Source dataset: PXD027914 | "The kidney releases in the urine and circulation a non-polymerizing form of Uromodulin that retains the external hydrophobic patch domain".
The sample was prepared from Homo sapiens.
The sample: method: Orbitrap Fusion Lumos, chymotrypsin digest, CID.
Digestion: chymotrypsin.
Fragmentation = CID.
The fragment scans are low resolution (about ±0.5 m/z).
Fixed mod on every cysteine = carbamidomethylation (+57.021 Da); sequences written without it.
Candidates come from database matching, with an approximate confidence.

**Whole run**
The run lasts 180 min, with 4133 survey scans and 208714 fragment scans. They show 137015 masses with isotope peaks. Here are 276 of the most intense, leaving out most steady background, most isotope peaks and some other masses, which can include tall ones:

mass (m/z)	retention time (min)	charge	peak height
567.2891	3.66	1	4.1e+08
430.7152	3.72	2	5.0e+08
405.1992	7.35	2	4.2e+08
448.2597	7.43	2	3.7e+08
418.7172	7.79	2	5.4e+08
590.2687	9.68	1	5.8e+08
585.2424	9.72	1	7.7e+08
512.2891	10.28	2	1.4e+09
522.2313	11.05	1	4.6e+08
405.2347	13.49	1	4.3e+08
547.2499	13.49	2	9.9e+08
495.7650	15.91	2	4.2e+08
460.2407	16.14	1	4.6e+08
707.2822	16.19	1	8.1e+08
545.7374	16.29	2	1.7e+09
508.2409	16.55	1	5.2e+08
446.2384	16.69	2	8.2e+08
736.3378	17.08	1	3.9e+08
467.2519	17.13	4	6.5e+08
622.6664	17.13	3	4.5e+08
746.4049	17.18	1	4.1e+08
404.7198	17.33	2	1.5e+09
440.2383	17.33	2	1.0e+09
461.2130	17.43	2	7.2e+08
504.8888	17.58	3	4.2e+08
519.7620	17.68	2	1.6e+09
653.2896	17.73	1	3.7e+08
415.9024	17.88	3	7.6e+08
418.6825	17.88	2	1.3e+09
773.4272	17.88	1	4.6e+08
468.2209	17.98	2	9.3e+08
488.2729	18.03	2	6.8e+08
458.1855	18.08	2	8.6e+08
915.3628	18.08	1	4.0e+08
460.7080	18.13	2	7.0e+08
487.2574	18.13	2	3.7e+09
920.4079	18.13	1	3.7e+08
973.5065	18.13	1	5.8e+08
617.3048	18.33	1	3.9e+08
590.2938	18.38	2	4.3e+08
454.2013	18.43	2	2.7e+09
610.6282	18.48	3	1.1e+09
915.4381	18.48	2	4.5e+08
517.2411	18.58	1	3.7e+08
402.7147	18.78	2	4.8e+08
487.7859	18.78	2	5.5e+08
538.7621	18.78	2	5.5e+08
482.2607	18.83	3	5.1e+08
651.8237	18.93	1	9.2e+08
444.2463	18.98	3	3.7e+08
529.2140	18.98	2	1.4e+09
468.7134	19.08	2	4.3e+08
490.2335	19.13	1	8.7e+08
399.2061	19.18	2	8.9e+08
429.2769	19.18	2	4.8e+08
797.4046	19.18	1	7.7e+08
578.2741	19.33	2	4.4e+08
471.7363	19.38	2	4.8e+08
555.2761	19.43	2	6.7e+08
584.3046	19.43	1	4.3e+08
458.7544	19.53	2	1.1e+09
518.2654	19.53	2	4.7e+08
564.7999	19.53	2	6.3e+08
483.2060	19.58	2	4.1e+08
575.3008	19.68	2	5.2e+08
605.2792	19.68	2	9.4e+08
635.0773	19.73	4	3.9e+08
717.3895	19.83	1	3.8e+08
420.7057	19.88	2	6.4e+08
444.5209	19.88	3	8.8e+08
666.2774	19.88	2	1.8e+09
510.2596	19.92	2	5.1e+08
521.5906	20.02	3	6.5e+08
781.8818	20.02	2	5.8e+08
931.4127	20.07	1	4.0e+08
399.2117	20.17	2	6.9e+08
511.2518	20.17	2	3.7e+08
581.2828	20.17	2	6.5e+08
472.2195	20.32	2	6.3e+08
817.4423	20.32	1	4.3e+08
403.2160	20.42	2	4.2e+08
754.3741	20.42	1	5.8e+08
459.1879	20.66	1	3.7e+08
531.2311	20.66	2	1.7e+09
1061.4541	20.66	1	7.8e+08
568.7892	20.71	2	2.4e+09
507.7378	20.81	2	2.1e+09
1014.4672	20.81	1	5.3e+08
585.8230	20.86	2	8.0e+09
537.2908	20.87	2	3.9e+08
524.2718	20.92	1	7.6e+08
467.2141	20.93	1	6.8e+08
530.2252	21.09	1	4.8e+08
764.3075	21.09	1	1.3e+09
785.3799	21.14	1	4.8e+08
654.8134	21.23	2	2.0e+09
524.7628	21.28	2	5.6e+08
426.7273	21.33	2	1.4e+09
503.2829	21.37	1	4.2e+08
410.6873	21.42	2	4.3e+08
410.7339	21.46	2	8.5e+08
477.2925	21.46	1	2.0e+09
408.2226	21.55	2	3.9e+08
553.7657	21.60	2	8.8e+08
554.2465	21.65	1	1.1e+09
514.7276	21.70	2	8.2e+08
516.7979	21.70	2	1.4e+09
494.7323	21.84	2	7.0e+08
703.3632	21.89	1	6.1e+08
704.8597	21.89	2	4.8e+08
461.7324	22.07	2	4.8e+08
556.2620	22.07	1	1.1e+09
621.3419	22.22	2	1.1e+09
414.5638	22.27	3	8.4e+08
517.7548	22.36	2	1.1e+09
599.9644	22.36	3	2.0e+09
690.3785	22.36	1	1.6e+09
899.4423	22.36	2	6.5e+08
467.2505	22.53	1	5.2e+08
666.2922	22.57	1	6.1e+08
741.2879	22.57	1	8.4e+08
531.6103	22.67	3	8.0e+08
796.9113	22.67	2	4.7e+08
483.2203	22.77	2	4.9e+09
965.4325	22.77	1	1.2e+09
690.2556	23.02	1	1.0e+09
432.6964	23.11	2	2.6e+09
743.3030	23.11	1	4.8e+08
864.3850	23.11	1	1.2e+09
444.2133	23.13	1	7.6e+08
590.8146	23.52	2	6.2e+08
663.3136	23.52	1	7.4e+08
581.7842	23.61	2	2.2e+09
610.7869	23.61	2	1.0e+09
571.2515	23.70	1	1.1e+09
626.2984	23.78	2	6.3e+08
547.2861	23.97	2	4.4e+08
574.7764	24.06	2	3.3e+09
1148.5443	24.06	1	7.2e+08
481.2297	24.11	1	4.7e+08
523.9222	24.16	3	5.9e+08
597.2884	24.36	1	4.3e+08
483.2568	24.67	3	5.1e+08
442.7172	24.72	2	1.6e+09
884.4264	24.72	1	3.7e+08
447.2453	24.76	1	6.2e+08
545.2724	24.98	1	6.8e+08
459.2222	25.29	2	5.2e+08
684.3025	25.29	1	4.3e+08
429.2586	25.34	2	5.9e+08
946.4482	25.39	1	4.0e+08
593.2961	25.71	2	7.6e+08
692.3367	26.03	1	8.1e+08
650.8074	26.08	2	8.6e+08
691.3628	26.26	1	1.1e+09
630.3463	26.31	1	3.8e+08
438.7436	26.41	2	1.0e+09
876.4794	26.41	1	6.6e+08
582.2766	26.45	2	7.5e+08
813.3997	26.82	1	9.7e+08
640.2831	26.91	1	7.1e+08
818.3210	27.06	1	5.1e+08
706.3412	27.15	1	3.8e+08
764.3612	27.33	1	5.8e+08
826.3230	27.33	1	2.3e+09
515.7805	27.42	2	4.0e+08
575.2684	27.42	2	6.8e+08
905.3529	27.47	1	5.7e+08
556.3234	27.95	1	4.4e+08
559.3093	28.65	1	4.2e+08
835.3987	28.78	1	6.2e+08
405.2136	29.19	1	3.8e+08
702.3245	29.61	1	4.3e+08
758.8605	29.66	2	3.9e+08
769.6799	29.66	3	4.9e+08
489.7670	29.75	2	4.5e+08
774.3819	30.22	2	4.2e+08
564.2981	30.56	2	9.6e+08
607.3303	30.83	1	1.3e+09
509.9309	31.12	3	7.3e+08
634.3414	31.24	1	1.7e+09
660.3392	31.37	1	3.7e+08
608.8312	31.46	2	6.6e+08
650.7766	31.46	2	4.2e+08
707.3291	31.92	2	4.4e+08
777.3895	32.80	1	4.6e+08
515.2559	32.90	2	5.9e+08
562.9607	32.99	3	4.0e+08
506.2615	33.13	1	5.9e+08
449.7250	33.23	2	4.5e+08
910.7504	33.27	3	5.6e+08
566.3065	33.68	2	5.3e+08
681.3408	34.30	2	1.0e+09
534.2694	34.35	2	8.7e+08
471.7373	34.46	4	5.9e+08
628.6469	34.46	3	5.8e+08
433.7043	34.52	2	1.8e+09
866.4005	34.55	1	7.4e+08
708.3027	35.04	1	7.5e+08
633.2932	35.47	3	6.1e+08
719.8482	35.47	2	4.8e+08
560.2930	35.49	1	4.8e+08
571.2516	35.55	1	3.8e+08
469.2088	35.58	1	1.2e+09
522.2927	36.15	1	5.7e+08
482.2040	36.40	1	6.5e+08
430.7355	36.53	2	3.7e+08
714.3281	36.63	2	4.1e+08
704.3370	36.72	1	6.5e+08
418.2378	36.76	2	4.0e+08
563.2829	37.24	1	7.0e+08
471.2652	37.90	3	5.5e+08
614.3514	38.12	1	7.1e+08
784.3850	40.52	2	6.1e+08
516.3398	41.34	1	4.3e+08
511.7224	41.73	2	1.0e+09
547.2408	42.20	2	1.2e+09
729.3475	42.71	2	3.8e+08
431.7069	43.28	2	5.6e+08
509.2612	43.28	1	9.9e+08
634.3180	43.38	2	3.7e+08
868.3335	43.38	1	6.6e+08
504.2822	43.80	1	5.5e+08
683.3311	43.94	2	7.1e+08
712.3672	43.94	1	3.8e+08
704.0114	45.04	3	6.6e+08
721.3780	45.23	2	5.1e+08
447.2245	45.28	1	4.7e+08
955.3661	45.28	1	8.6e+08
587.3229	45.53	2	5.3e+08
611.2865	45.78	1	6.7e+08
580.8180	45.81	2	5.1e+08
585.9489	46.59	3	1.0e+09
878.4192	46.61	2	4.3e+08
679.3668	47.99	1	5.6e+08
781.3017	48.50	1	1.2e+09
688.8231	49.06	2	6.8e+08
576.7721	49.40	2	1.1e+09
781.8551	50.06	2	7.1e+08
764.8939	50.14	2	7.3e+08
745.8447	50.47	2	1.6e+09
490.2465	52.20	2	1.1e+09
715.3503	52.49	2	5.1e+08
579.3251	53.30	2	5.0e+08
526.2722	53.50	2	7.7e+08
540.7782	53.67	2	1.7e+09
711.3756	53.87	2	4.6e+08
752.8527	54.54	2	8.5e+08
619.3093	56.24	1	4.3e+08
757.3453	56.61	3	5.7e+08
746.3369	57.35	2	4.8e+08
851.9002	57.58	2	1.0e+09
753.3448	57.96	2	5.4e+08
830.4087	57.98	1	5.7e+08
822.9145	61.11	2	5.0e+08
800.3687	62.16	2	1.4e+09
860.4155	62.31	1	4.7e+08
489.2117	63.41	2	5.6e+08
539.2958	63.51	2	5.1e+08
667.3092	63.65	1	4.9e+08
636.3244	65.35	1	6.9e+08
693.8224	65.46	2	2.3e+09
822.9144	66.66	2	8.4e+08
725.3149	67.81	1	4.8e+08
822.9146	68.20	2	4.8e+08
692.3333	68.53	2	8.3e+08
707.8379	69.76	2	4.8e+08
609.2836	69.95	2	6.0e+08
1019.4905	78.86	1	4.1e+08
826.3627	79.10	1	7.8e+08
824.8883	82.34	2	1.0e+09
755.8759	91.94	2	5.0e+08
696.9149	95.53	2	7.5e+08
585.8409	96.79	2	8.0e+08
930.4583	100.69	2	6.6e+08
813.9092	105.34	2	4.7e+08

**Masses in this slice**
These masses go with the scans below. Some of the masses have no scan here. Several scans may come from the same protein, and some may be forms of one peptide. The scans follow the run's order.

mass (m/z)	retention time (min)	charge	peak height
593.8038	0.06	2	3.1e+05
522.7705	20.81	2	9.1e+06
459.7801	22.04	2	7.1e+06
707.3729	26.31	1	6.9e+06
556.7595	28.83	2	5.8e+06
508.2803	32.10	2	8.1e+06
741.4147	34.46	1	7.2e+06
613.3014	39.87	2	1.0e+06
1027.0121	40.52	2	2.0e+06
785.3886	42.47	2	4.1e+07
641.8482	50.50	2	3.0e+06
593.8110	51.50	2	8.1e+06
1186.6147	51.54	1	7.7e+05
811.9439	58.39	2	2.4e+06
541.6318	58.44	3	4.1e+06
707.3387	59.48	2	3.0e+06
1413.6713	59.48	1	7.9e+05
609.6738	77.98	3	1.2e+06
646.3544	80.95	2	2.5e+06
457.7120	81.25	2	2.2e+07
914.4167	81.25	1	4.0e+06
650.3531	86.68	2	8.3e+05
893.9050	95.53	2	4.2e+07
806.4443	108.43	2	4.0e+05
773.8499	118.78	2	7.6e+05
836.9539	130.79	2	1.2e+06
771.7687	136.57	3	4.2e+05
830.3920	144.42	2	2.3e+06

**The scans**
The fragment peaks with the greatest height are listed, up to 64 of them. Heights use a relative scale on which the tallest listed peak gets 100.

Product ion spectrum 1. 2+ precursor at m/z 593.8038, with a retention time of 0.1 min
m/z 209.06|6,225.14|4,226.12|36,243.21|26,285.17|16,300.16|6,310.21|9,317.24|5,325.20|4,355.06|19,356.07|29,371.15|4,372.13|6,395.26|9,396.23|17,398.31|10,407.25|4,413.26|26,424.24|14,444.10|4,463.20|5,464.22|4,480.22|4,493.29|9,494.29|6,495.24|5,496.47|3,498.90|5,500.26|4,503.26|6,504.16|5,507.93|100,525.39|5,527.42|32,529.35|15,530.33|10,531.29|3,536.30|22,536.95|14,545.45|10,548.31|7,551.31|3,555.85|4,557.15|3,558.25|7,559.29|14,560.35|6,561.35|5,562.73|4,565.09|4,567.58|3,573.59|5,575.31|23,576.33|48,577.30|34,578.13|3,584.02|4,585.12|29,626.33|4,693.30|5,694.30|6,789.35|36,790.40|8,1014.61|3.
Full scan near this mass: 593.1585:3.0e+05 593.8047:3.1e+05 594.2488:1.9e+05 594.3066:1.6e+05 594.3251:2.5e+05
Interpreted peaks: 398.31 y4+; 527.42 y5+; 372.13 b3+; 500.26 b4+; 789.35 b6+; 395.26 b6++; 1014.61 b8+; 507.93 b8++; 536.30 b9++; 355.06 b3-NH3+; 585.12 precursor-H2O++; 790.40 b6+ iso1
Suggested sequence: SQRKCEPKGP
Posterior probability: 99%
Other possibilities: n/a
Protein: Beta-galactosidase (GLB1, P16278)

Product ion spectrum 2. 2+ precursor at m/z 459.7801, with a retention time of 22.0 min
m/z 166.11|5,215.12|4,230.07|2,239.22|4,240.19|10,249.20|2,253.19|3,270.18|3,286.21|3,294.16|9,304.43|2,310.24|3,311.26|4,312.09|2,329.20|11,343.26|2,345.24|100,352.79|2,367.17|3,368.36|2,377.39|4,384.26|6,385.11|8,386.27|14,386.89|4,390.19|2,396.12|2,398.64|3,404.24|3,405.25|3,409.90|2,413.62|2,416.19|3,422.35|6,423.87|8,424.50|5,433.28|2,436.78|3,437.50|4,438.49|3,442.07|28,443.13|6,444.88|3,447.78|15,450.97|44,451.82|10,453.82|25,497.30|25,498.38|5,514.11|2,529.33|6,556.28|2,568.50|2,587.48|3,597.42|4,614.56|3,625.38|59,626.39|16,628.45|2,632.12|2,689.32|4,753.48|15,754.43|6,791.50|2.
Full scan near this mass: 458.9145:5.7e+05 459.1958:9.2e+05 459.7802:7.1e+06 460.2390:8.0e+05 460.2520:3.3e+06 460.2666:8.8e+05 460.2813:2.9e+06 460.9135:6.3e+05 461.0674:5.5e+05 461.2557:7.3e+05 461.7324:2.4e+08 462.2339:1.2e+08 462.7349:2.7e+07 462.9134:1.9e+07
Interpreted peaks: 166.11 y1+; 294.16 y2+; 422.35 y3+; 384.26 b3+; 497.30 b4+; 625.38 b5+; 753.48 b6+; 404.24 y3-H2O+; 253.19 b2-H2O+; 367.17 b3-NH3+; 597.42 a5+; 450.97 precursor-H2O++; 498.38 b4+ iso1; 626.39 b5+ iso1; 754.43 b6+ iso1
Suggested sequence: RNIIQKF
Posterior probability: 95%
Other possibilities: n/a
Protein: Beta-galactosidase (GLB1, P16278)

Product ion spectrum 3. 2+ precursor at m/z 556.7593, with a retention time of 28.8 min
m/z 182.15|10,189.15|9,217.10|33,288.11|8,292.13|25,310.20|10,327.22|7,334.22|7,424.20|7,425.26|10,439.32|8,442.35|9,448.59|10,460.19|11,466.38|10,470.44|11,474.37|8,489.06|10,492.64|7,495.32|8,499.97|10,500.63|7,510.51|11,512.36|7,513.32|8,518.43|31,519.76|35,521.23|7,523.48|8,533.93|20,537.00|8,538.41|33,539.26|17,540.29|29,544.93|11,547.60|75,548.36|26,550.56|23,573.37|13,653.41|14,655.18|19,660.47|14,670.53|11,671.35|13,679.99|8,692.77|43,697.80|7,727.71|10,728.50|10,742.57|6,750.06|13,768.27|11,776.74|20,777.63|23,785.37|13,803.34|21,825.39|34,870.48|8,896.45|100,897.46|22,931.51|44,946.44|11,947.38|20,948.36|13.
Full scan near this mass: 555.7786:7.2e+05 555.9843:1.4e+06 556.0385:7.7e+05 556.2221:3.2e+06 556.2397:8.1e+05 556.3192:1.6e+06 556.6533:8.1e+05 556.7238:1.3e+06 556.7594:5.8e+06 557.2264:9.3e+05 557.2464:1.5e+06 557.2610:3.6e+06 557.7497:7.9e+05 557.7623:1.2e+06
Interpreted peaks: 182.15 y1+; 310.20 y2+; 439.32 y3+; 540.29 y4+; 653.41 y5+; 768.27 y6+; 825.39 y7+; 896.45 y8+; 513.32 y9++; 217.10 b2+; 288.11 b3+; 460.19 b5+; 573.37 b6+; 803.34 b8+; 931.51 b9+; 292.13 y2-H2O+; 785.37 b8-H2O+; 189.15 a2+; 547.60 precursor-H2O++; 897.46 y8+ iso1
Suggested sequence: SEAGDLTEKY
Posterior probability: 99%
Other possibilities: n/a
Protein: Beta-galactosidase (GLB1, P16278)

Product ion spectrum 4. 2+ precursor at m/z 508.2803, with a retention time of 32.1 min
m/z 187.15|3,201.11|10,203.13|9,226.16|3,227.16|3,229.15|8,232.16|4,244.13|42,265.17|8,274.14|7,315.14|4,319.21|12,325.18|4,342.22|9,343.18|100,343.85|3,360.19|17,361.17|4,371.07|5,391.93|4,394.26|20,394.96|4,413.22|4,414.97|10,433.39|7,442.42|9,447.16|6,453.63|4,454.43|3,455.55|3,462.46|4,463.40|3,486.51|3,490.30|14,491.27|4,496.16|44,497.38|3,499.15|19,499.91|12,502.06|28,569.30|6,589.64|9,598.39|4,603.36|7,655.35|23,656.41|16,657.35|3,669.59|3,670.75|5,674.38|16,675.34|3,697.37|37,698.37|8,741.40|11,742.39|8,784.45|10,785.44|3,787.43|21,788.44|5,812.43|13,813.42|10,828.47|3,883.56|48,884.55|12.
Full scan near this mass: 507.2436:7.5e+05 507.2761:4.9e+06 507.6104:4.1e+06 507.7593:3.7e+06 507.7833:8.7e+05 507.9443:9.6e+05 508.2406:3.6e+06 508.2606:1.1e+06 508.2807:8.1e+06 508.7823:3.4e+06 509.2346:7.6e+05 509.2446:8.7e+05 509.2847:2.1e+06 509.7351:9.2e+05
Interpreted peaks: 232.16 y2+; 319.21 y3+; 447.16 y5+; 603.36 y6+; 674.38 y7+; 787.43 y8+; 394.26 y8++; 229.15 b2+; 342.22 b3+; 413.22 b4+; 569.30 b5+; 697.37 b7+; 784.45 b8+; 883.56 b9+; 201.11 a2+; 598.39 a6+; 499.15 precursor-H2O++; 675.34 y7+ iso1; 698.37 b7+ iso1; 785.44 b8+ iso1; 788.44 y8+ iso1; 884.55 b9+ iso1
Suggested sequence: DILARGASVN
Posterior probability: 99%
Other possibilities: n/a
Protein: Beta-galactosidase (GLB1, P16278)

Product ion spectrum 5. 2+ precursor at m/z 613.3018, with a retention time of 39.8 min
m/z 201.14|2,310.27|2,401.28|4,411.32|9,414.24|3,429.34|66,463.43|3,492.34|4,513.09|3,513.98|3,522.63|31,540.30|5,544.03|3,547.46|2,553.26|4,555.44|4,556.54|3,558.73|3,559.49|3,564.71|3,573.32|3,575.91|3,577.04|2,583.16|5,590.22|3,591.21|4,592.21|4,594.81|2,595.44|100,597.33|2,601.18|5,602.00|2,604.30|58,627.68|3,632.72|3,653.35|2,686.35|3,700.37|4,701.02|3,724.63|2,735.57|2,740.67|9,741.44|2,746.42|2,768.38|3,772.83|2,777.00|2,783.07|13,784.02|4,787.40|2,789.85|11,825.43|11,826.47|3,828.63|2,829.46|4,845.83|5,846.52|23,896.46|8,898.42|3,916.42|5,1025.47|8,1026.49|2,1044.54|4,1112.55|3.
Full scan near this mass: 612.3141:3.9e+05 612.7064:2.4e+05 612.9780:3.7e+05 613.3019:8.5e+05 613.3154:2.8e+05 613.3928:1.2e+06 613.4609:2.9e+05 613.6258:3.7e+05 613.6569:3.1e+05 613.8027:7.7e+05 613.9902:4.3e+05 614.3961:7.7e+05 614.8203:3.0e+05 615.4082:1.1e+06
Relative to scan 3, this peptide measures about 113.08 Da heavier. The peaks in common include that scan's y2+, y4+, y5+, y6+, y7+ and y8+. Moved by the same mass: scan 3's b3+ to 401.28 (b4+ here), b5+ to 573.32 (b6+ here), b6+ to 686.35 (b7+ here), b8+ to 916.42 (b9+ here), b9+ to 1044.54 (b10+ here).
Interpreted peaks: 310.27 y2+; 540.30 y4+; 653.35 y5+; 768.38 y6+; 825.43 y7+; 896.46 y8+; 1025.47 y9+; 1112.55 y10+; 201.14 b2+; 401.28 b4+; 573.32 b6+; 686.35 b7+; 787.40 b8+; 916.42 b9+; 1044.54 b10+; 522.63 b10++; 898.42 b9-H2O+; 604.30 precursor-H2O++; 826.47 y7+ iso1
Suggested sequence: LSEAGDLTEKY
Posterior probability: 99%
Other possibilities: n/a
Protein: Beta-galactosidase (GLB1, P16278)

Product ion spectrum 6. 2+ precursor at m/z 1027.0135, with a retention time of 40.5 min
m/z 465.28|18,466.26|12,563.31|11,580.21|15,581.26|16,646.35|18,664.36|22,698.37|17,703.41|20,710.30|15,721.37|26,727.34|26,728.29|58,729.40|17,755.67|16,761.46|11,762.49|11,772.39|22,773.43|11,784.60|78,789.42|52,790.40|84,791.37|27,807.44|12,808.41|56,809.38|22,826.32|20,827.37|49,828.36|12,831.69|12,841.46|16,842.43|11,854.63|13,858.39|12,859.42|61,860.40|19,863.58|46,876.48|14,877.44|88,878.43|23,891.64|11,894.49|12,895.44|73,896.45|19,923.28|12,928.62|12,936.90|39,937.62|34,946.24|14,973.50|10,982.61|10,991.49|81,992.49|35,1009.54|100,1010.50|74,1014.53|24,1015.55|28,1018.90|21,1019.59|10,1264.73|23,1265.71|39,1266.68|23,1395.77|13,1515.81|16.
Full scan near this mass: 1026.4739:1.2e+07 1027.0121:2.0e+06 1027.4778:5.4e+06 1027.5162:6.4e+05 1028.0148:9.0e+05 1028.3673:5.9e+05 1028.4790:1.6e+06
Against scan 1, the neutral mass is about 866.42 Da heavier. Recurring here: that scan's b6+ and b8+. Moved by the same mass: scan 1's y4+ to 1264.73 (y11+ here).
Interpreted peaks: 982.61 y8+; 1264.73 y11+; 841.46 y14++; 789.42 b6+; 1014.53 b8+; 761.46 a6+; 858.39 a7+; 772.39 y6+ or b6-NH3+
Suggested sequence: SQRKCEPKGPLINSEFY
Posterior probability: 90%
Other possibilities: n/a
Protein: Beta-galactosidase (GLB1, P16278)

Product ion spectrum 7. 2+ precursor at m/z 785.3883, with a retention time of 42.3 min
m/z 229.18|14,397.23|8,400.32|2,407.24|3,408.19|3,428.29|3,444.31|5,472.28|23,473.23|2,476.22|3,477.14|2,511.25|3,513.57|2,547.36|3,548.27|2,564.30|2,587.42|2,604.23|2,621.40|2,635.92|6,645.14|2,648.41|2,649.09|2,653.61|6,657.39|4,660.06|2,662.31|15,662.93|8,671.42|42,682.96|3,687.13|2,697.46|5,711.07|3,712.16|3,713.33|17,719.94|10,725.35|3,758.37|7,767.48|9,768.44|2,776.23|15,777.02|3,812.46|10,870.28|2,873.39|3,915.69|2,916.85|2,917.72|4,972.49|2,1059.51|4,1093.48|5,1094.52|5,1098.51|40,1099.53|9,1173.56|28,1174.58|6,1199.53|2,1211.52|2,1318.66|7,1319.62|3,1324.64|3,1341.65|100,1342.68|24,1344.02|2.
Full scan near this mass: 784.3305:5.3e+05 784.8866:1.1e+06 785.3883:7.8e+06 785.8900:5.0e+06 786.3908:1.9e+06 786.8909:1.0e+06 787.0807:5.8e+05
Interpreted peaks: 229.18 y2+; 397.23 y4+; 511.25 y5+; 758.37 y7+; 873.39 y8+; 1098.51 y10+; 472.28 b4+; 697.46 b6+; 812.46 b7+; 972.49 b8+; 1059.51 b9+; 1173.56 b10+; 1341.65 b12+; 671.42 b12++; 719.94 b13++; 1324.64 b12-NH3+; 662.31 b12-H2O++; 444.31 a4+; 776.23 precursor-H2O++; 473.23 b4+ iso1; 1099.53 y10+ iso1; 1174.58 b10+ iso1; 1342.68 b12+ iso1
Suggested sequence: RTTLPQDCSNPAPL
Posterior probability: 99%
Other possibilities: n/a
Protein: Beta-galactosidase (GLB1, P16278)

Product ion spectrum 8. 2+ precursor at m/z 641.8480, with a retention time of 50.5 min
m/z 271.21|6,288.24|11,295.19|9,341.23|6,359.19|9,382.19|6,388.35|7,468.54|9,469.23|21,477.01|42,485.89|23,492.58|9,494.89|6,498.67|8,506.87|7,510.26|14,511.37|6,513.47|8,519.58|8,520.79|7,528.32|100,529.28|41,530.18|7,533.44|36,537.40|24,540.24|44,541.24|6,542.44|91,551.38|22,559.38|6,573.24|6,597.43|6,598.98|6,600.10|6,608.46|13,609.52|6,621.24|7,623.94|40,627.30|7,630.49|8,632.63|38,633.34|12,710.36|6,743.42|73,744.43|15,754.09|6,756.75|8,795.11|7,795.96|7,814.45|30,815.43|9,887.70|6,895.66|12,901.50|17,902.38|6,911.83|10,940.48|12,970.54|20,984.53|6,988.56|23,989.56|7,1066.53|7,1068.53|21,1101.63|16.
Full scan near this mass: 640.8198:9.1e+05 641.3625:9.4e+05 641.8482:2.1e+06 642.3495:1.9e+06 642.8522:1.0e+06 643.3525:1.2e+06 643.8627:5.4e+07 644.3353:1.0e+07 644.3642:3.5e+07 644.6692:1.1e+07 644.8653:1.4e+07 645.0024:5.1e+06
Interpreted peaks: 295.19 y2+; 382.19 y3+; 469.23 y4+; 540.24 y5+; 710.36 y7+; 940.48 y9+; 1068.53 y10+; 573.24 b5+; 743.42 b7+; 814.45 b8+; 901.50 b9+; 988.56 b10+; 1101.63 b11+; 551.38 b11++; 621.24 y6-H2O+; 627.30 b6-NH3+; 970.54 b10-H2O+; 632.63 precursor-H2O++; 541.24 y5+ iso1; 744.43 b7+ iso1; 815.43 b8+ iso1; 902.38 b9+ iso1; 989.56 b10+ iso1
Suggested sequence: TIKTEAVASSLY
Posterior probability: 99%
Other possibilities: n/a
Protein: Beta-galactosidase (GLB1, P16278)

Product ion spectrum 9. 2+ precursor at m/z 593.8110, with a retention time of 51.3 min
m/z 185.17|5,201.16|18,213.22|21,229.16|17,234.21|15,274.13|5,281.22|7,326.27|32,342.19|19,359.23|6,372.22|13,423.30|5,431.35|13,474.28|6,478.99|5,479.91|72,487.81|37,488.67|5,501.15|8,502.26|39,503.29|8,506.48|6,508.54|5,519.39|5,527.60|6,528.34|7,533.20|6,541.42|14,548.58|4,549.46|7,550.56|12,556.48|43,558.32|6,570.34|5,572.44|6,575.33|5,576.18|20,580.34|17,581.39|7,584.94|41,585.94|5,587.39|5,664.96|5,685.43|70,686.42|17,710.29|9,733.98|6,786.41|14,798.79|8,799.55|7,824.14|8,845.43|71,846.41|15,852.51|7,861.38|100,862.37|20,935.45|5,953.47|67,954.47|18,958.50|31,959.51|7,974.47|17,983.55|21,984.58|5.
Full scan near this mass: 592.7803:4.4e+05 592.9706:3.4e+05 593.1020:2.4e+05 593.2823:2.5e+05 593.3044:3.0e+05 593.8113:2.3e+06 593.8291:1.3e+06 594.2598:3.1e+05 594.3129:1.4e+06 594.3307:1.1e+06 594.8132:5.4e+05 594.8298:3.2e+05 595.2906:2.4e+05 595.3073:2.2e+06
Interpreted peaks: 234.21 y2+; 685.43 y7+; 845.43 y8+; 423.30 y8++; 958.50 y9+; 479.91 y9++; 229.16 b2+; 342.19 b3+; 502.26 b4+; 953.47 b9+; 541.42 b10++; 570.34 y6-H2O+; 935.45 b9-H2O+; 201.16 a2+; 474.28 a4+; 584.94 precursor-H2O++; 503.29 b4+ iso1; 846.41 y8+ iso1; 954.47 b9+ iso1; 959.51 y9+ iso1
Suggested sequence: DILCPSGPIKS
Posterior probability: 99%
Other possibilities: n/a
Protein: Beta-galactosidase (GLB1, P16278)

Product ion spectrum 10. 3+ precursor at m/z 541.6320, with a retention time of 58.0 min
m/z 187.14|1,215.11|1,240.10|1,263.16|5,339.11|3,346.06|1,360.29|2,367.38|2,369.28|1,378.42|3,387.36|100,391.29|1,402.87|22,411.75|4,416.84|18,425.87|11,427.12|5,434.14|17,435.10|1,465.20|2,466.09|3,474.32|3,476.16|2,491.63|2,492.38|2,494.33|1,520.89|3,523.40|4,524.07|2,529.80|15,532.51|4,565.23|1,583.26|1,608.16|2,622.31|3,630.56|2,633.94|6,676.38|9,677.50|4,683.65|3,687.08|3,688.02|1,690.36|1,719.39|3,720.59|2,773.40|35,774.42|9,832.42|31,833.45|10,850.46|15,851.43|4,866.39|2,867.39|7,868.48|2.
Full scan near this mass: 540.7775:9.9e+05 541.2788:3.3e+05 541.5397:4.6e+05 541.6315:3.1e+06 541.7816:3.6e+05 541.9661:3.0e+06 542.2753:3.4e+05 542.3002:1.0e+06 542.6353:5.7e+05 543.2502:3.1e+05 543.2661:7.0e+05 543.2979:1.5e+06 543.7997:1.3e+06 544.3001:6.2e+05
Interpreted peaks: 676.38 y6+; 773.40 y7+; 387.36 y7++; 520.89 y10++; 633.94 y12++; 683.65 y13++; 850.46 b8+; 425.87 b8++; 622.31 b6-H2O+; 719.39 b7-H2O+; 832.42 b8-H2O+; 416.84 b8-H2O++; 677.50 y6+ iso1; 774.42 y7+ iso1; 833.45 b8-H2O+ iso1; 851.43 b8+ iso1
Suggested sequence: EKVPEGPIPPSTPKF
Posterior probability: 99%
Other possibilities: n/a
Protein: Beta-galactosidase (GLB1, P16278)

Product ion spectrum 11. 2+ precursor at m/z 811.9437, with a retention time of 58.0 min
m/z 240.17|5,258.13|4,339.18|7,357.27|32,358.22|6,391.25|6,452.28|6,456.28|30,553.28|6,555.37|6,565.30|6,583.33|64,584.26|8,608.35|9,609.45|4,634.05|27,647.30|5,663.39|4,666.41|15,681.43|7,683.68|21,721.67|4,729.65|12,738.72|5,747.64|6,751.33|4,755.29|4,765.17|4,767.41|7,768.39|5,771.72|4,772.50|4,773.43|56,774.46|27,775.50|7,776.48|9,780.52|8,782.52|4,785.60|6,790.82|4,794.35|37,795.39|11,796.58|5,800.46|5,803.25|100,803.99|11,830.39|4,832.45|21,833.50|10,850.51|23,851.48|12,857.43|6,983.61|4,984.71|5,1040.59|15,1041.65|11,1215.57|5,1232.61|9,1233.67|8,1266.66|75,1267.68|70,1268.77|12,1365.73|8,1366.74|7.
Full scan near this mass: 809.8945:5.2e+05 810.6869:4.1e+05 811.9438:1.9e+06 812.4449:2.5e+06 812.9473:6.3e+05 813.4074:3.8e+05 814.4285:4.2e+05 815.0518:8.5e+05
Same neutral mass as scan 10, in a different charge state and at about the same time. Recurring here: that scan's b8+, y7+, y12++ and y13++.
Interpreted peaks: 391.25 y3+; 773.43 y7+; 983.61 y9+; 1040.59 y10+; 1266.66 y12+; 634.05 y12++; 1365.73 y13+; 683.68 y13++; 747.64 y14++; 258.13 b2+; 357.27 b3+; 583.33 b5+; 850.51 b8+; 1232.61 b12+; 729.65 b14++; 240.17 b2-H2O+; 339.18 b3-H2O+; 565.30 b5-H2O+; 832.45 b8-H2O+; 1215.57 b12-NH3+; 555.37 a5+; 803.25 precursor-H2O++; 358.22 b3+ iso1; 584.26 b5+ iso1; 774.46 y7+ iso1; 851.48 b8+ iso1; 1041.65 y10+ iso1; 1233.67 b12+ iso1; 1267.68 y12+ iso1; 1366.74 y13+ iso1
Suggested sequence: EKVPEGPIPPSTPKF
Posterior probability: 99%
Other possibilities: n/a
Protein: Beta-galactosidase (GLB1, P16278)

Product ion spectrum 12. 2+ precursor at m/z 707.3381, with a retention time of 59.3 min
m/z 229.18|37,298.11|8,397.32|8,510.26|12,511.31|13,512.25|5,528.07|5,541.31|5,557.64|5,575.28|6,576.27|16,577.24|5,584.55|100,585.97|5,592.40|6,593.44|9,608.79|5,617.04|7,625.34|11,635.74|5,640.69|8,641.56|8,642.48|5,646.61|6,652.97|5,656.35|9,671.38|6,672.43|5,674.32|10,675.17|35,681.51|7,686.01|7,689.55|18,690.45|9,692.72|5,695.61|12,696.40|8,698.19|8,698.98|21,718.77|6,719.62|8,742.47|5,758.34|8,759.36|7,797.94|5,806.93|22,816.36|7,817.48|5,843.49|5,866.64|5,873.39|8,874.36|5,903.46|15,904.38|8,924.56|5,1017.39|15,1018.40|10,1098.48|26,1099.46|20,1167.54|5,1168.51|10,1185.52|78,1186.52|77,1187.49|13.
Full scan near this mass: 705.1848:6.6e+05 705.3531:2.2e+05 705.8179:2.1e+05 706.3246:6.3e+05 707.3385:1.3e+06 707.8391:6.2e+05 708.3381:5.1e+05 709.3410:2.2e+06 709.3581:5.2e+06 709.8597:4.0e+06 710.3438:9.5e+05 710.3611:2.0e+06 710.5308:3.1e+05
Relative to scan 7, the neutral mass is about 156.10 Da lighter. Shared peaks include that scan's y2+, y4+, y5+, y7+, y8+ and y10+. Moved by the same mass: scan 7's b6+ to 541.31 (b5+ here), b7+ to 656.35 (b6+ here), b8+ to 816.36 (b7+ here), b9+ to 903.46 (b8+ here), b10+ to 1017.39 (b9+ here).
Interpreted peaks: 229.18 y2+; 397.32 y4+; 511.31 y5+; 758.34 y7+; 873.39 y8+; 1098.48 y10+; 541.31 b5+; 656.35 b6+; 816.36 b7+; 903.46 b8+; 1017.39 b9+; 1185.52 b11+; 298.11 b3-H2O+; 1167.54 b11-H2O+; 1168.51 b11-NH3+; 698.19 precursor-H2O++; 512.25 y5+ iso1; 817.48 b7+ iso1; 874.36 y8+ iso1; 904.38 b8+ iso1; 1018.40 b9+ iso1; 1099.46 y10+ iso1
Suggested sequence: TTLPQDCSNPAPL
Posterior probability: 99%
Other possibilities: n/a
Protein: Beta-galactosidase (GLB1, P16278)

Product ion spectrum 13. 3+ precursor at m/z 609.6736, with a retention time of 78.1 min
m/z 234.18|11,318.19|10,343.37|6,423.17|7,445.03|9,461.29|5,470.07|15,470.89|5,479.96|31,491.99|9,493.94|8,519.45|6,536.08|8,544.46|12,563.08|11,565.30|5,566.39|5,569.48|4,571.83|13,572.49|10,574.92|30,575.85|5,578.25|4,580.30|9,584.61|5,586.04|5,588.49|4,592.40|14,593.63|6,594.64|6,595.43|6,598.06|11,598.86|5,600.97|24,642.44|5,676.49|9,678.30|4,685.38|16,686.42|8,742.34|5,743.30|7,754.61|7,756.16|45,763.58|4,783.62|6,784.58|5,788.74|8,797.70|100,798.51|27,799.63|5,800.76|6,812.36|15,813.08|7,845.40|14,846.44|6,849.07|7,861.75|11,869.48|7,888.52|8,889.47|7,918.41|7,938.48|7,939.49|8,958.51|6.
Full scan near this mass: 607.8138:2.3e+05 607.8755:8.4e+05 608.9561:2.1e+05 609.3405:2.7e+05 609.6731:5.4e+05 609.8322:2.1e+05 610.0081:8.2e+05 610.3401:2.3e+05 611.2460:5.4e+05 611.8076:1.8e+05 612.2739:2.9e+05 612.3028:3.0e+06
Compared with scan 9, the neutral mass is about 640.39 Da heavier. Shared peaks include that scan's y2+, y7+, y8+, y9+ and y9++. Moved by the same mass, divided by the ion's charge: scan 9's b2+ to 869.48 (b9+ here), b10++ to 861.75 (b17++ here).
Interpreted peaks: 234.18 y2+; 588.49 y6+; 685.38 y7+; 845.40 y8+; 958.51 y9+; 479.96 y9++; 756.16 b8+; 869.48 b9+; 491.99 b10++; 571.83 b11++; 797.70 b16++; 861.75 b17++; 574.92 b17+++; 563.08 b11-H2O++; 686.42 y7+ iso1; 846.44 y8+ iso1
Suggested sequence: KTVGAALDILCPSGPIKS
Posterior probability: 99%
Other possibilities: n/a
Protein: Beta-galactosidase (GLB1, P16278)

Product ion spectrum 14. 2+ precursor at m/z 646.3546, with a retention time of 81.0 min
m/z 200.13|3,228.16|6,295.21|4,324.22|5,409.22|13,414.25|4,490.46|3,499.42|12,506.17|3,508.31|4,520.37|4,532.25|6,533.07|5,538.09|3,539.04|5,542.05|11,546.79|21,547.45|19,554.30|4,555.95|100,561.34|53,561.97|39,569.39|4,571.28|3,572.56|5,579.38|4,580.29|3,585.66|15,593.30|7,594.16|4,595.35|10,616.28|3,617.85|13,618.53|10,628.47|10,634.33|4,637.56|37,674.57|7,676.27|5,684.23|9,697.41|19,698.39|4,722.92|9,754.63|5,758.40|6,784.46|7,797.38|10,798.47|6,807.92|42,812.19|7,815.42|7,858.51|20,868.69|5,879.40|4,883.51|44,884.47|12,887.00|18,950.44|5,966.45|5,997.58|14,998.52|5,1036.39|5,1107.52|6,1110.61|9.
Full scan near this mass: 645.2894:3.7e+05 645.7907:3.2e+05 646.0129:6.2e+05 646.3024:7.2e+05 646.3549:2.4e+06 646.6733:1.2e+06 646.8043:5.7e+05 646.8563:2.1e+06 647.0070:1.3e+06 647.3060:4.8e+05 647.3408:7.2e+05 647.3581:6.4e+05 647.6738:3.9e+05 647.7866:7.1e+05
Compared with scan 4, the neutral mass is about 276.15 Da heavier. Shared peaks include that scan's b5+, b7+, b8+ and b9+. Moved by the same mass: scan 4's y2+ to 508.31 (y4+ here), y3+ to 595.35 (y5+ here), y6+ to 879.40 (y8+ here), y7+ to 950.44 (y9+ here).
Interpreted peaks: 295.21 y2+; 409.22 y3+; 508.31 y4+; 595.35 y5+; 879.40 y8+; 950.44 y9+; 569.39 b5+; 697.41 b7+; 784.46 b8+; 883.51 b9+; 997.58 b10+; 499.42 b10++; 1110.61 b11+; 555.95 b11++; 324.22 b3-H2O+; 637.56 precursor-H2O++; 698.39 b7+ iso1; 884.47 b9+ iso1; 998.52 b10+ iso1
Suggested sequence: DILARGASVNLY
Posterior probability: 99%
Other possibilities: n/a
Protein: Beta-galactosidase (GLB1, P16278)

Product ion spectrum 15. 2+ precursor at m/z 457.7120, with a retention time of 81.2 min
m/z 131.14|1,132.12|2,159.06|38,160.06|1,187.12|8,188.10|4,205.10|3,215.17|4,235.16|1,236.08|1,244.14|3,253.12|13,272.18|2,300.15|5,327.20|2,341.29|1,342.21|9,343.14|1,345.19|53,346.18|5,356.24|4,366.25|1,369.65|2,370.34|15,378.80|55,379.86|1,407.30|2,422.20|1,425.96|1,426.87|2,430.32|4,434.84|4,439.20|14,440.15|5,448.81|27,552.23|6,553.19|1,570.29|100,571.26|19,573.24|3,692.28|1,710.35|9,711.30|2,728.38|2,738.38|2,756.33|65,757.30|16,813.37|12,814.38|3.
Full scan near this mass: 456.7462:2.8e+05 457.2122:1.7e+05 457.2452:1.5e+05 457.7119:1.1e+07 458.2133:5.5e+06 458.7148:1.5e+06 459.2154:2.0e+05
Interpreted peaks: 205.10 y1+; 342.21 y2+; 570.29 y4+; 756.33 y5+; 378.80 y5++; 813.37 y6+; 407.30 y6++; 345.19 b3+; 573.24 b5+; 710.35 b6+; 187.12 y1-H2O+; 439.20 y3-H2O+; 552.23 y4-H2O+; 430.32 a4+; 448.81 precursor-H2O++; 553.19 y4-H2O+ iso1; 571.26 y4+ iso1; 711.30 b6+ iso1; 757.30 y5+ iso1; 814.38 y6+ iso1
Suggested sequence: TGWLDHW
Posterior probability: 95%
Other possibilities: n/a
Protein: Beta-galactosidase (GLB1, P16278)

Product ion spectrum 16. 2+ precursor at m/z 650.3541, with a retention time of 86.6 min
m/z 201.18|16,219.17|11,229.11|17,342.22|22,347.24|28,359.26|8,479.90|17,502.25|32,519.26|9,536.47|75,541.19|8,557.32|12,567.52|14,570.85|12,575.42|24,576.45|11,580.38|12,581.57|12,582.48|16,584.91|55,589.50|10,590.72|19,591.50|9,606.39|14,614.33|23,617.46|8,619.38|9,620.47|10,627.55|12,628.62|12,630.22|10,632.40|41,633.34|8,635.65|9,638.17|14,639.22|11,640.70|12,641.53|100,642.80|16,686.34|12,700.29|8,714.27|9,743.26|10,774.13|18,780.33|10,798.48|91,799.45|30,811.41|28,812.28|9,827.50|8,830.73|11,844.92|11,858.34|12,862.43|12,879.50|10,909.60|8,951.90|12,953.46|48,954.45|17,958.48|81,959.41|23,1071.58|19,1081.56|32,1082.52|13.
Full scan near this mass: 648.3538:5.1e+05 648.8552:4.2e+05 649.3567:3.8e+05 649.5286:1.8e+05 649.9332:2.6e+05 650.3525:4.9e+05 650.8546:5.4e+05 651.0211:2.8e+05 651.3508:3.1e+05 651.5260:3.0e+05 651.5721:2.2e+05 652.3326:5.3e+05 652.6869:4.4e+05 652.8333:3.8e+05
Against scan 9, the neutral mass is about 113.09 Da heavier. Recurring here: that scan's b2+, b3+, b4+ and b9+. Moved by the same mass, divided by the ion's charge: that scan's y2+ to 347.24 (y3+ here), y7+ to 798.48 (y8+ here), y8+ to 958.48 (y9+ here), y8++ to 479.90 (y9++ here), y9+ to 1071.58 (y10+ here).
Interpreted peaks: 219.17 y2+; 347.24 y3+; 557.32 y5+; 614.33 y6+; 798.48 y8+; 958.48 y9+; 479.90 y9++; 1071.58 y10+; 536.47 y10++; 229.11 b2+; 342.22 b3+; 502.25 b4+; 686.34 b6+; 743.26 b7+; 953.46 b9+; 1081.56 b10+; 584.91 b11++; 201.18 a2+ or y2-H2O+; 641.53 precursor-H2O++; 799.45 y8+ iso1; 954.45 b9+ iso1; 959.41 y9+ iso1; 1082.52 b10+ iso1
Suggested sequence: DILCPSGPIKSL
Posterior probability: 99%
Other possibilities: n/a
Protein: Beta-galactosidase (GLB1, P16278)

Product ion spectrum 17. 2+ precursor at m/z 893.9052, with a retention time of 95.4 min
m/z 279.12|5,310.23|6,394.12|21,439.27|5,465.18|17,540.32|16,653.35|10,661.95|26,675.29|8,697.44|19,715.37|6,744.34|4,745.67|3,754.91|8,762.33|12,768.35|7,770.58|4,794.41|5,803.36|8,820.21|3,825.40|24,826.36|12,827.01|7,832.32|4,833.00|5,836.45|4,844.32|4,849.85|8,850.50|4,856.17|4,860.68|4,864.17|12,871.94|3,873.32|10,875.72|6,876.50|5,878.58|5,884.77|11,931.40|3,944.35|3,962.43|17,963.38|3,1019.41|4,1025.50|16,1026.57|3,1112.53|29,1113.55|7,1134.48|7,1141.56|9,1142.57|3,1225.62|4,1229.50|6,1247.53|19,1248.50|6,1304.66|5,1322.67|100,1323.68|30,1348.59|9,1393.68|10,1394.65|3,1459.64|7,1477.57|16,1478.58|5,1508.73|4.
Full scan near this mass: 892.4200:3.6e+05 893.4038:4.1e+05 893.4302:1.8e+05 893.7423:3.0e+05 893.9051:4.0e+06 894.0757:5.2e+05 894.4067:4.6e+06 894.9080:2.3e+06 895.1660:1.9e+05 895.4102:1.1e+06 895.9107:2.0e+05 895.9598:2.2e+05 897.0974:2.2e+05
Against scan 5, this peptide measures about 561.21 Da heavier. The peaks in common include that scan's y2+, y4+, y5+, y6+, y7+, y9+ and y10+. Shifted by that mass: that scan's b2+ to 762.33 (b7+ here), b4+ to 962.43 (b9+ here), b6+ to 1134.48 (b11+ here), b7+ to 1247.53 (b12+ here), b8+ to 1348.59 (b13+ here).
Interpreted peaks: 310.23 y2+; 439.27 y3+; 540.32 y4+; 653.35 y5+; 768.35 y6+; 825.40 y7+; 1025.50 y9+; 1112.53 y10+; 1225.62 y11+; 1322.67 y12+; 661.95 y12++; 1393.68 y13+; 697.44 y13++; 1508.73 y14+; 754.91 y14++; 836.45 y15++; 279.12 b2+; 394.12 b3+; 465.18 b4+; 675.29 b6+; 762.33 b7+; 962.43 b9+; 1019.41 b10+; 1134.48 b11+; 1247.53 b12+; 1348.59 b13+; 1477.57 b14+; 803.36 b15++; 1304.66 y12-H2O+; 744.34 b7-H2O+; 873.32 b8-H2O+; 944.35 b9-H2O+; 1229.50 b12-H2O+; 1459.64 b14-H2O+; 884.77 precursor-H2O++; 826.36 y7+ iso1; 963.38 b9+ iso1; 1026.57 y9+ iso1; 1113.55 y10+ iso1; 1248.50 b12+ iso1; 1323.68 y12+ iso1; 1394.65 y13+ iso1; 1478.58 b14+ iso1
Suggested sequence: DYDAPLSEAGDLTEKY
Posterior probability: 99%
Other possibilities: n/a
Protein: Beta-galactosidase (GLB1, P16278)

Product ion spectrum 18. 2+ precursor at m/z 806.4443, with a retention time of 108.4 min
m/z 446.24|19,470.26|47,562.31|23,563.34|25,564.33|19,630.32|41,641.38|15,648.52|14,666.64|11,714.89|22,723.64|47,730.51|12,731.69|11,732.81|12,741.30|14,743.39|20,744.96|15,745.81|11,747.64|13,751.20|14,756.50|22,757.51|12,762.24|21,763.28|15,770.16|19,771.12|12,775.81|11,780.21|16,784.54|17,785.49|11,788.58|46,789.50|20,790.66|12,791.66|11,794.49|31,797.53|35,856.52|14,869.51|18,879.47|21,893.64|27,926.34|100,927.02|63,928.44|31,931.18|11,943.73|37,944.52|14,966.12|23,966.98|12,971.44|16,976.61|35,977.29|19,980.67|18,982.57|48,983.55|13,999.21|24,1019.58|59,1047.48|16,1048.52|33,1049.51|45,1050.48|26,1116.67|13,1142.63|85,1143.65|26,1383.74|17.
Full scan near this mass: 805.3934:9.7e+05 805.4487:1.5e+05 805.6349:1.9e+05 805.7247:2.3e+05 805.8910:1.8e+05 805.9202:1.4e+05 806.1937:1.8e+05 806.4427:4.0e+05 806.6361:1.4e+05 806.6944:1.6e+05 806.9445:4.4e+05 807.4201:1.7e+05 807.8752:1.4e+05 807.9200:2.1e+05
Compared with scan 13, this peptide measures about 215.12 Da lighter. Shared peaks include scan 13's b8+ and b9+. Shifted by that mass: that scan's y7+ to 470.26 (y5+ here), y8+ to 630.32 (y6+ here), y9+ to 743.39 (y7+ here).
Interpreted peaks: 470.26 y5+; 630.32 y6+; 743.39 y7+; 856.52 y8+; 971.44 y9+; 641.38 b7+; 756.50 b8+; 869.51 b9+; 982.57 b10+; 1142.63 b11+; 1383.74 b14+; 797.53 precursor-H2O++; 757.51 b8+ iso1; 983.55 b10+ iso1; 1143.65 b11+ iso1
Suggested sequence: KTVGAALDILCPSGPI
Posterior probability: 90%
Other possibilities: n/a
Protein: Beta-galactosidase (GLB1, P16278)

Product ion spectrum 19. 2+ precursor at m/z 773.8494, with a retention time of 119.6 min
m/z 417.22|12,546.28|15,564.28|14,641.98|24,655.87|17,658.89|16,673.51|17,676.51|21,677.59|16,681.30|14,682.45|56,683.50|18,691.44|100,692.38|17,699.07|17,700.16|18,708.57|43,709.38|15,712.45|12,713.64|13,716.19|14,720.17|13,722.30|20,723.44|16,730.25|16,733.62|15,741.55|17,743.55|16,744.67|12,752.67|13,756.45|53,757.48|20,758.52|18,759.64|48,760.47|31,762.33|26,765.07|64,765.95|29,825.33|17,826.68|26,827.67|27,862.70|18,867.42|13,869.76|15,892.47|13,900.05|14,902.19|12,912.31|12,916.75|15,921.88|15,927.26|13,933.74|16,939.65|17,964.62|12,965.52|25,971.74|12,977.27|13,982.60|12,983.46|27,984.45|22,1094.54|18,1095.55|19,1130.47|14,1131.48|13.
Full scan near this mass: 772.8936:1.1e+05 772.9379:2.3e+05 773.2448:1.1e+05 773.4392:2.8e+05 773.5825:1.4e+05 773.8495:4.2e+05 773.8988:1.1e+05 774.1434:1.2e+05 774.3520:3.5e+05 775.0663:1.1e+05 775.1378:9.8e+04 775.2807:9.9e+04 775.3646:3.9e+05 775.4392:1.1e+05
Interpreted peaks: 681.30 y6+; 825.33 y8+; 983.46 y10+; 1130.47 y11+; 417.22 b4+; 564.28 b5+; 722.30 b7+; 1094.54 b11+; 546.28 b5-H2O+; 765.07 precursor-H2O++
Suggested sequence: TTVDFGTGSN(+0.98)ITDAF
Posterior probability: 80%
Other possibilities: n/a
Protein: Beta-galactosidase (GLB1, P16278), if the peptide is right

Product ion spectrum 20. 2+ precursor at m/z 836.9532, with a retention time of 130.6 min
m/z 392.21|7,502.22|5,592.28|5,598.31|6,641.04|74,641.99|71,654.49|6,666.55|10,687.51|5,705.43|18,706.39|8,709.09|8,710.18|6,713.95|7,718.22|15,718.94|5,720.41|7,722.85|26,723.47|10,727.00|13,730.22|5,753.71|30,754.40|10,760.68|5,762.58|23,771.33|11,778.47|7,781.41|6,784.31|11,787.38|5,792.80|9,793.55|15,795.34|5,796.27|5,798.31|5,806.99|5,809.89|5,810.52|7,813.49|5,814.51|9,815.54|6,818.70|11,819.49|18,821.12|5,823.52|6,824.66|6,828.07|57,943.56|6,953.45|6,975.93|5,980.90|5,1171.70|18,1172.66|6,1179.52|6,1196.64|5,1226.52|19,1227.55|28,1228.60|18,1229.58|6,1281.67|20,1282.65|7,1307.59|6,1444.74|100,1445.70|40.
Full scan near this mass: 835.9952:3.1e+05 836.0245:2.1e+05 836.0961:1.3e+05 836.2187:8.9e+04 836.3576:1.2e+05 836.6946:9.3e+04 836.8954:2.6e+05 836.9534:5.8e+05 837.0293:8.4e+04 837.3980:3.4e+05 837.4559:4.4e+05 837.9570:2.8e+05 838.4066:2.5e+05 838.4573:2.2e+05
Compared with scan 16, this peptide measures about 373.20 Da heavier. Recurring here: scan 16's b4+ and b9+. Shifted by that mass, divided by the ion's charge: scan 16's y2+ to 592.28 (y5+ here), y3+ to 720.41 (y6+ here), y8+ to 1171.70 (y11+ here), y9++ to 666.55 (y12++ here), y10+ to 1444.74 (y13+ here).
Interpreted peaks: 392.21 y3+; 592.28 y5+; 720.41 y6+; 1171.70 y11+; 666.55 y12++; 1444.74 y13+; 502.22 b4+; 953.45 b9+; 1281.67 b12+; 722.85 y13++ or b13++; 828.07 precursor-H2O++; 1172.66 y11+ iso1; 1282.65 b12+ iso1; 1445.70 y13+ iso1
Suggested sequence: DILCPSGPIKSLYPL
Posterior probability: 99%
Other possibilities: n/a
Protein: Beta-galactosidase (GLB1, P16278)

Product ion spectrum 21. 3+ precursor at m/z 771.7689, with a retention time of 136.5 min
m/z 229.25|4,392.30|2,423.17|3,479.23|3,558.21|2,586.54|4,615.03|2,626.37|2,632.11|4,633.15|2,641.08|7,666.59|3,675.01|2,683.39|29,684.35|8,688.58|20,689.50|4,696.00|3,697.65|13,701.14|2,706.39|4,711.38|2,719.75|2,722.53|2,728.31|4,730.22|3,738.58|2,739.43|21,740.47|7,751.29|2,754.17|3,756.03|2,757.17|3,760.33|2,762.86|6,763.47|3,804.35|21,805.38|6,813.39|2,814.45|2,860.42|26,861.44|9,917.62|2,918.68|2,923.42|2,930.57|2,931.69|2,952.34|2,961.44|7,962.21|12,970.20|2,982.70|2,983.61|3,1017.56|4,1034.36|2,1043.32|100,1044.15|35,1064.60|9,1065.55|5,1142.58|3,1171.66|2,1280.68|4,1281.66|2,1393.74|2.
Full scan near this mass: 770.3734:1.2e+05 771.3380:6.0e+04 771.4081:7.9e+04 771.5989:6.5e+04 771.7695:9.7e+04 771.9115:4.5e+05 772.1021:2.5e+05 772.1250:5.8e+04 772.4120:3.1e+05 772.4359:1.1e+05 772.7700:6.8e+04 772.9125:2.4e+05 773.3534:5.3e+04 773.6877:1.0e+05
Compared with scan 20, the neutral mass is about 640.39 Da heavier. Recurring here: that scan's y3+, y11+ and y12++. Moved by the same mass: scan 20's b4+ to 1142.58 (b11+ here).
Interpreted peaks: 392.30 y3+; 930.57 y8+; 1171.66 y11+; 586.54 y11++; 666.59 y12++; 982.70 b10+; 1142.58 b11+; 1043.32 b20++; 739.43 b8-NH3+; 683.39 b14-H2O++; 740.47 b8-NH3+ iso1
Suggested sequence: KTVGAALDILCPSGPIKSLYPL
Posterior probability: 90%
Other possibilities: n/a
Protein: Beta-galactosidase (GLB1, P16278)

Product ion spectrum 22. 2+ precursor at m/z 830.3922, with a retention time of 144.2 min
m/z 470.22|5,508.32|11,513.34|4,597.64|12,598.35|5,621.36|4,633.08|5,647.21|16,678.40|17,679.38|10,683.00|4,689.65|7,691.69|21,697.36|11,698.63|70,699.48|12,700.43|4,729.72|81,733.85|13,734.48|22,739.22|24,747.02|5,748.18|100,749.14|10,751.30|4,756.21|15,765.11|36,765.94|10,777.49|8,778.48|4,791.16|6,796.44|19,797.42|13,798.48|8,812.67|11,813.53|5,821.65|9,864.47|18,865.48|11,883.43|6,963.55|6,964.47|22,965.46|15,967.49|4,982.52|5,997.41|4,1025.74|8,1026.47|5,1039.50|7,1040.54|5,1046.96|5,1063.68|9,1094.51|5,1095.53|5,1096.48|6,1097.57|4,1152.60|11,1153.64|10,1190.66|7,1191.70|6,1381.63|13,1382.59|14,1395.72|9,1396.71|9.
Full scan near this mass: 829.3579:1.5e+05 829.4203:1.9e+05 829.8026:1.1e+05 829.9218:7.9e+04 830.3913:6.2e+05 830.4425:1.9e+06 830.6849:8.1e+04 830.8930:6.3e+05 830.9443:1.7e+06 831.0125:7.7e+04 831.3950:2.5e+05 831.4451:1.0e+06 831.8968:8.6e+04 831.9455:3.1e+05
Interpreted peaks: 1039.50 y10+; 1096.48 y11+; 621.36 b6+; 1094.51 b11+; 1381.63 b14+; 777.49 y7-NH3+; 864.47 y8-NH3+; 963.55 b10-H2O+; 964.47 b10-NH3+; 751.30 a8+; 821.65 precursor-H2O++; 778.48 y7-NH3+ iso1; 865.48 y8-NH3+ iso1; 965.46 b10-NH3+ iso1; 1040.54 y10+ iso1; 1097.57 y11+ iso1; 1382.59 b14+ iso1
Suggested sequence: TTVDFGTGSN(+0.98)ITDAFL
Posterior probability: 85%
Other possibilities: n/a
Protein: Beta-galactosidase (GLB1, P16278)

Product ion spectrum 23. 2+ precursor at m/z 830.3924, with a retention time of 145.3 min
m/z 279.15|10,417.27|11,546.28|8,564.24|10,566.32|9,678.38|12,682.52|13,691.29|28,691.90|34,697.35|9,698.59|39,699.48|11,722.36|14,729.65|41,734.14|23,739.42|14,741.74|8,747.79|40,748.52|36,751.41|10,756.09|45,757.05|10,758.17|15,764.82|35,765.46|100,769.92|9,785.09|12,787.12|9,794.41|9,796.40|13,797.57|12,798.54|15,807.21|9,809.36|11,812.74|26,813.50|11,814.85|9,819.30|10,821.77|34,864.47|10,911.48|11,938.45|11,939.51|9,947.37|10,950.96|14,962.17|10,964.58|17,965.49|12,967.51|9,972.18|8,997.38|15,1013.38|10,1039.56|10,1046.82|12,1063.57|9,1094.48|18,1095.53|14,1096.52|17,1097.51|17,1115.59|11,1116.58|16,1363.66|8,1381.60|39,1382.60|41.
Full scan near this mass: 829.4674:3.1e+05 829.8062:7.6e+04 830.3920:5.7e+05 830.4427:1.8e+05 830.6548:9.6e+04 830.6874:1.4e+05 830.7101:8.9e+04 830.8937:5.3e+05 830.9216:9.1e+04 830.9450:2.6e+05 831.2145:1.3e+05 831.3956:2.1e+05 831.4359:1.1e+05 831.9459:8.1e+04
Same precursor as scan 22. Recurring here: that scan's b11+, b14+, y10+ and y11+.
Interpreted peaks: 279.15 y2+; 566.32 y5+; 794.41 y7+; 938.45 y9+; 1039.56 y10+; 1096.52 y11+; 417.27 b4+; 564.24 b5+; 722.36 b7+; 1094.48 b11+; 1381.60 b14+; 864.47 y8-NH3+; 546.28 b5-H2O+; 1363.66 b14-H2O+; 821.77 precursor-H2O++; 1095.53 b11+ iso1; 1382.60 b14+ iso1
Suggested sequence: TTVDFGTGSN(+0.98)ITDAFL
Posterior probability: 90%
Other possibilities: n/a
Protein: Beta-galactosidase (GLB1, P16278)

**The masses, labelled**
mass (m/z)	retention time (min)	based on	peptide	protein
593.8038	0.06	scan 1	SQRKCEPKGP	GLB1
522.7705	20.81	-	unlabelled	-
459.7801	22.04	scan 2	RNIIQKF	GLB1
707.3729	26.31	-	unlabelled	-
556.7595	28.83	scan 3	SEAGDLTEKY	GLB1
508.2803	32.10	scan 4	DILARGASVN	GLB1
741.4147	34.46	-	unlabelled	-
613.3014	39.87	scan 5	LSEAGDLTEKY	GLB1
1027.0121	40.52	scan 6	SQRKCEPKGPLINSEFY	GLB1
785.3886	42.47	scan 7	RTTLPQDCSNPAPL	GLB1
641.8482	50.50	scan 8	TIKTEAVASSLY	GLB1
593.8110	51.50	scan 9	DILCPSGPIKS	GLB1
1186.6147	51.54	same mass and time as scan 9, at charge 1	DILCPSGPIKS	GLB1
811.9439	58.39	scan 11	EKVPEGPIPPSTPKF	GLB1
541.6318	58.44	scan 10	EKVPEGPIPPSTPKF	GLB1
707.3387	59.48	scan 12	TTLPQDCSNPAPL	GLB1
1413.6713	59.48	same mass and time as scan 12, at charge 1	TTLPQDCSNPAPL	GLB1
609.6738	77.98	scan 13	KTVGAALDILCPSGPIKS	GLB1
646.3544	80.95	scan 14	DILARGASVNLY	GLB1
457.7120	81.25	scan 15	TGWLDHW	GLB1
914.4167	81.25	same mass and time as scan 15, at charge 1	TGWLDHW	GLB1
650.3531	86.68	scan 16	DILCPSGPIKSL	GLB1
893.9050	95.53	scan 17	DYDAPLSEAGDLTEKY	GLB1
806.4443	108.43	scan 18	KTVGAALDILCPSGPI	GLB1
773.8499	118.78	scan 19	TTVDFGTGSN(+0.98)ITDAF (uncertain)	GLB1, if the peptide is right
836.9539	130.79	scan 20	DILCPSGPIKSLYPL	GLB1
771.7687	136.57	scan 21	KTVGAALDILCPSGPIKSLYPL	GLB1
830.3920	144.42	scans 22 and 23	TTVDFGTGSN(+0.98)ITDAFL	GLB1

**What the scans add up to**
- Scans 1, 2, 3, 4, 5, 6, 7, 8, 9, 10, 11, 12, 13, 14, 15, 16, 17, 18, 20, 21, 22 and 23: 20 peptides of Beta-galactosidase (GLB1, P16278). These scans cover residues 238-277, 283-306, 332-347, 351-372, 383-404 and 419-432 of its 677 residues. Scan 19 may belong here too.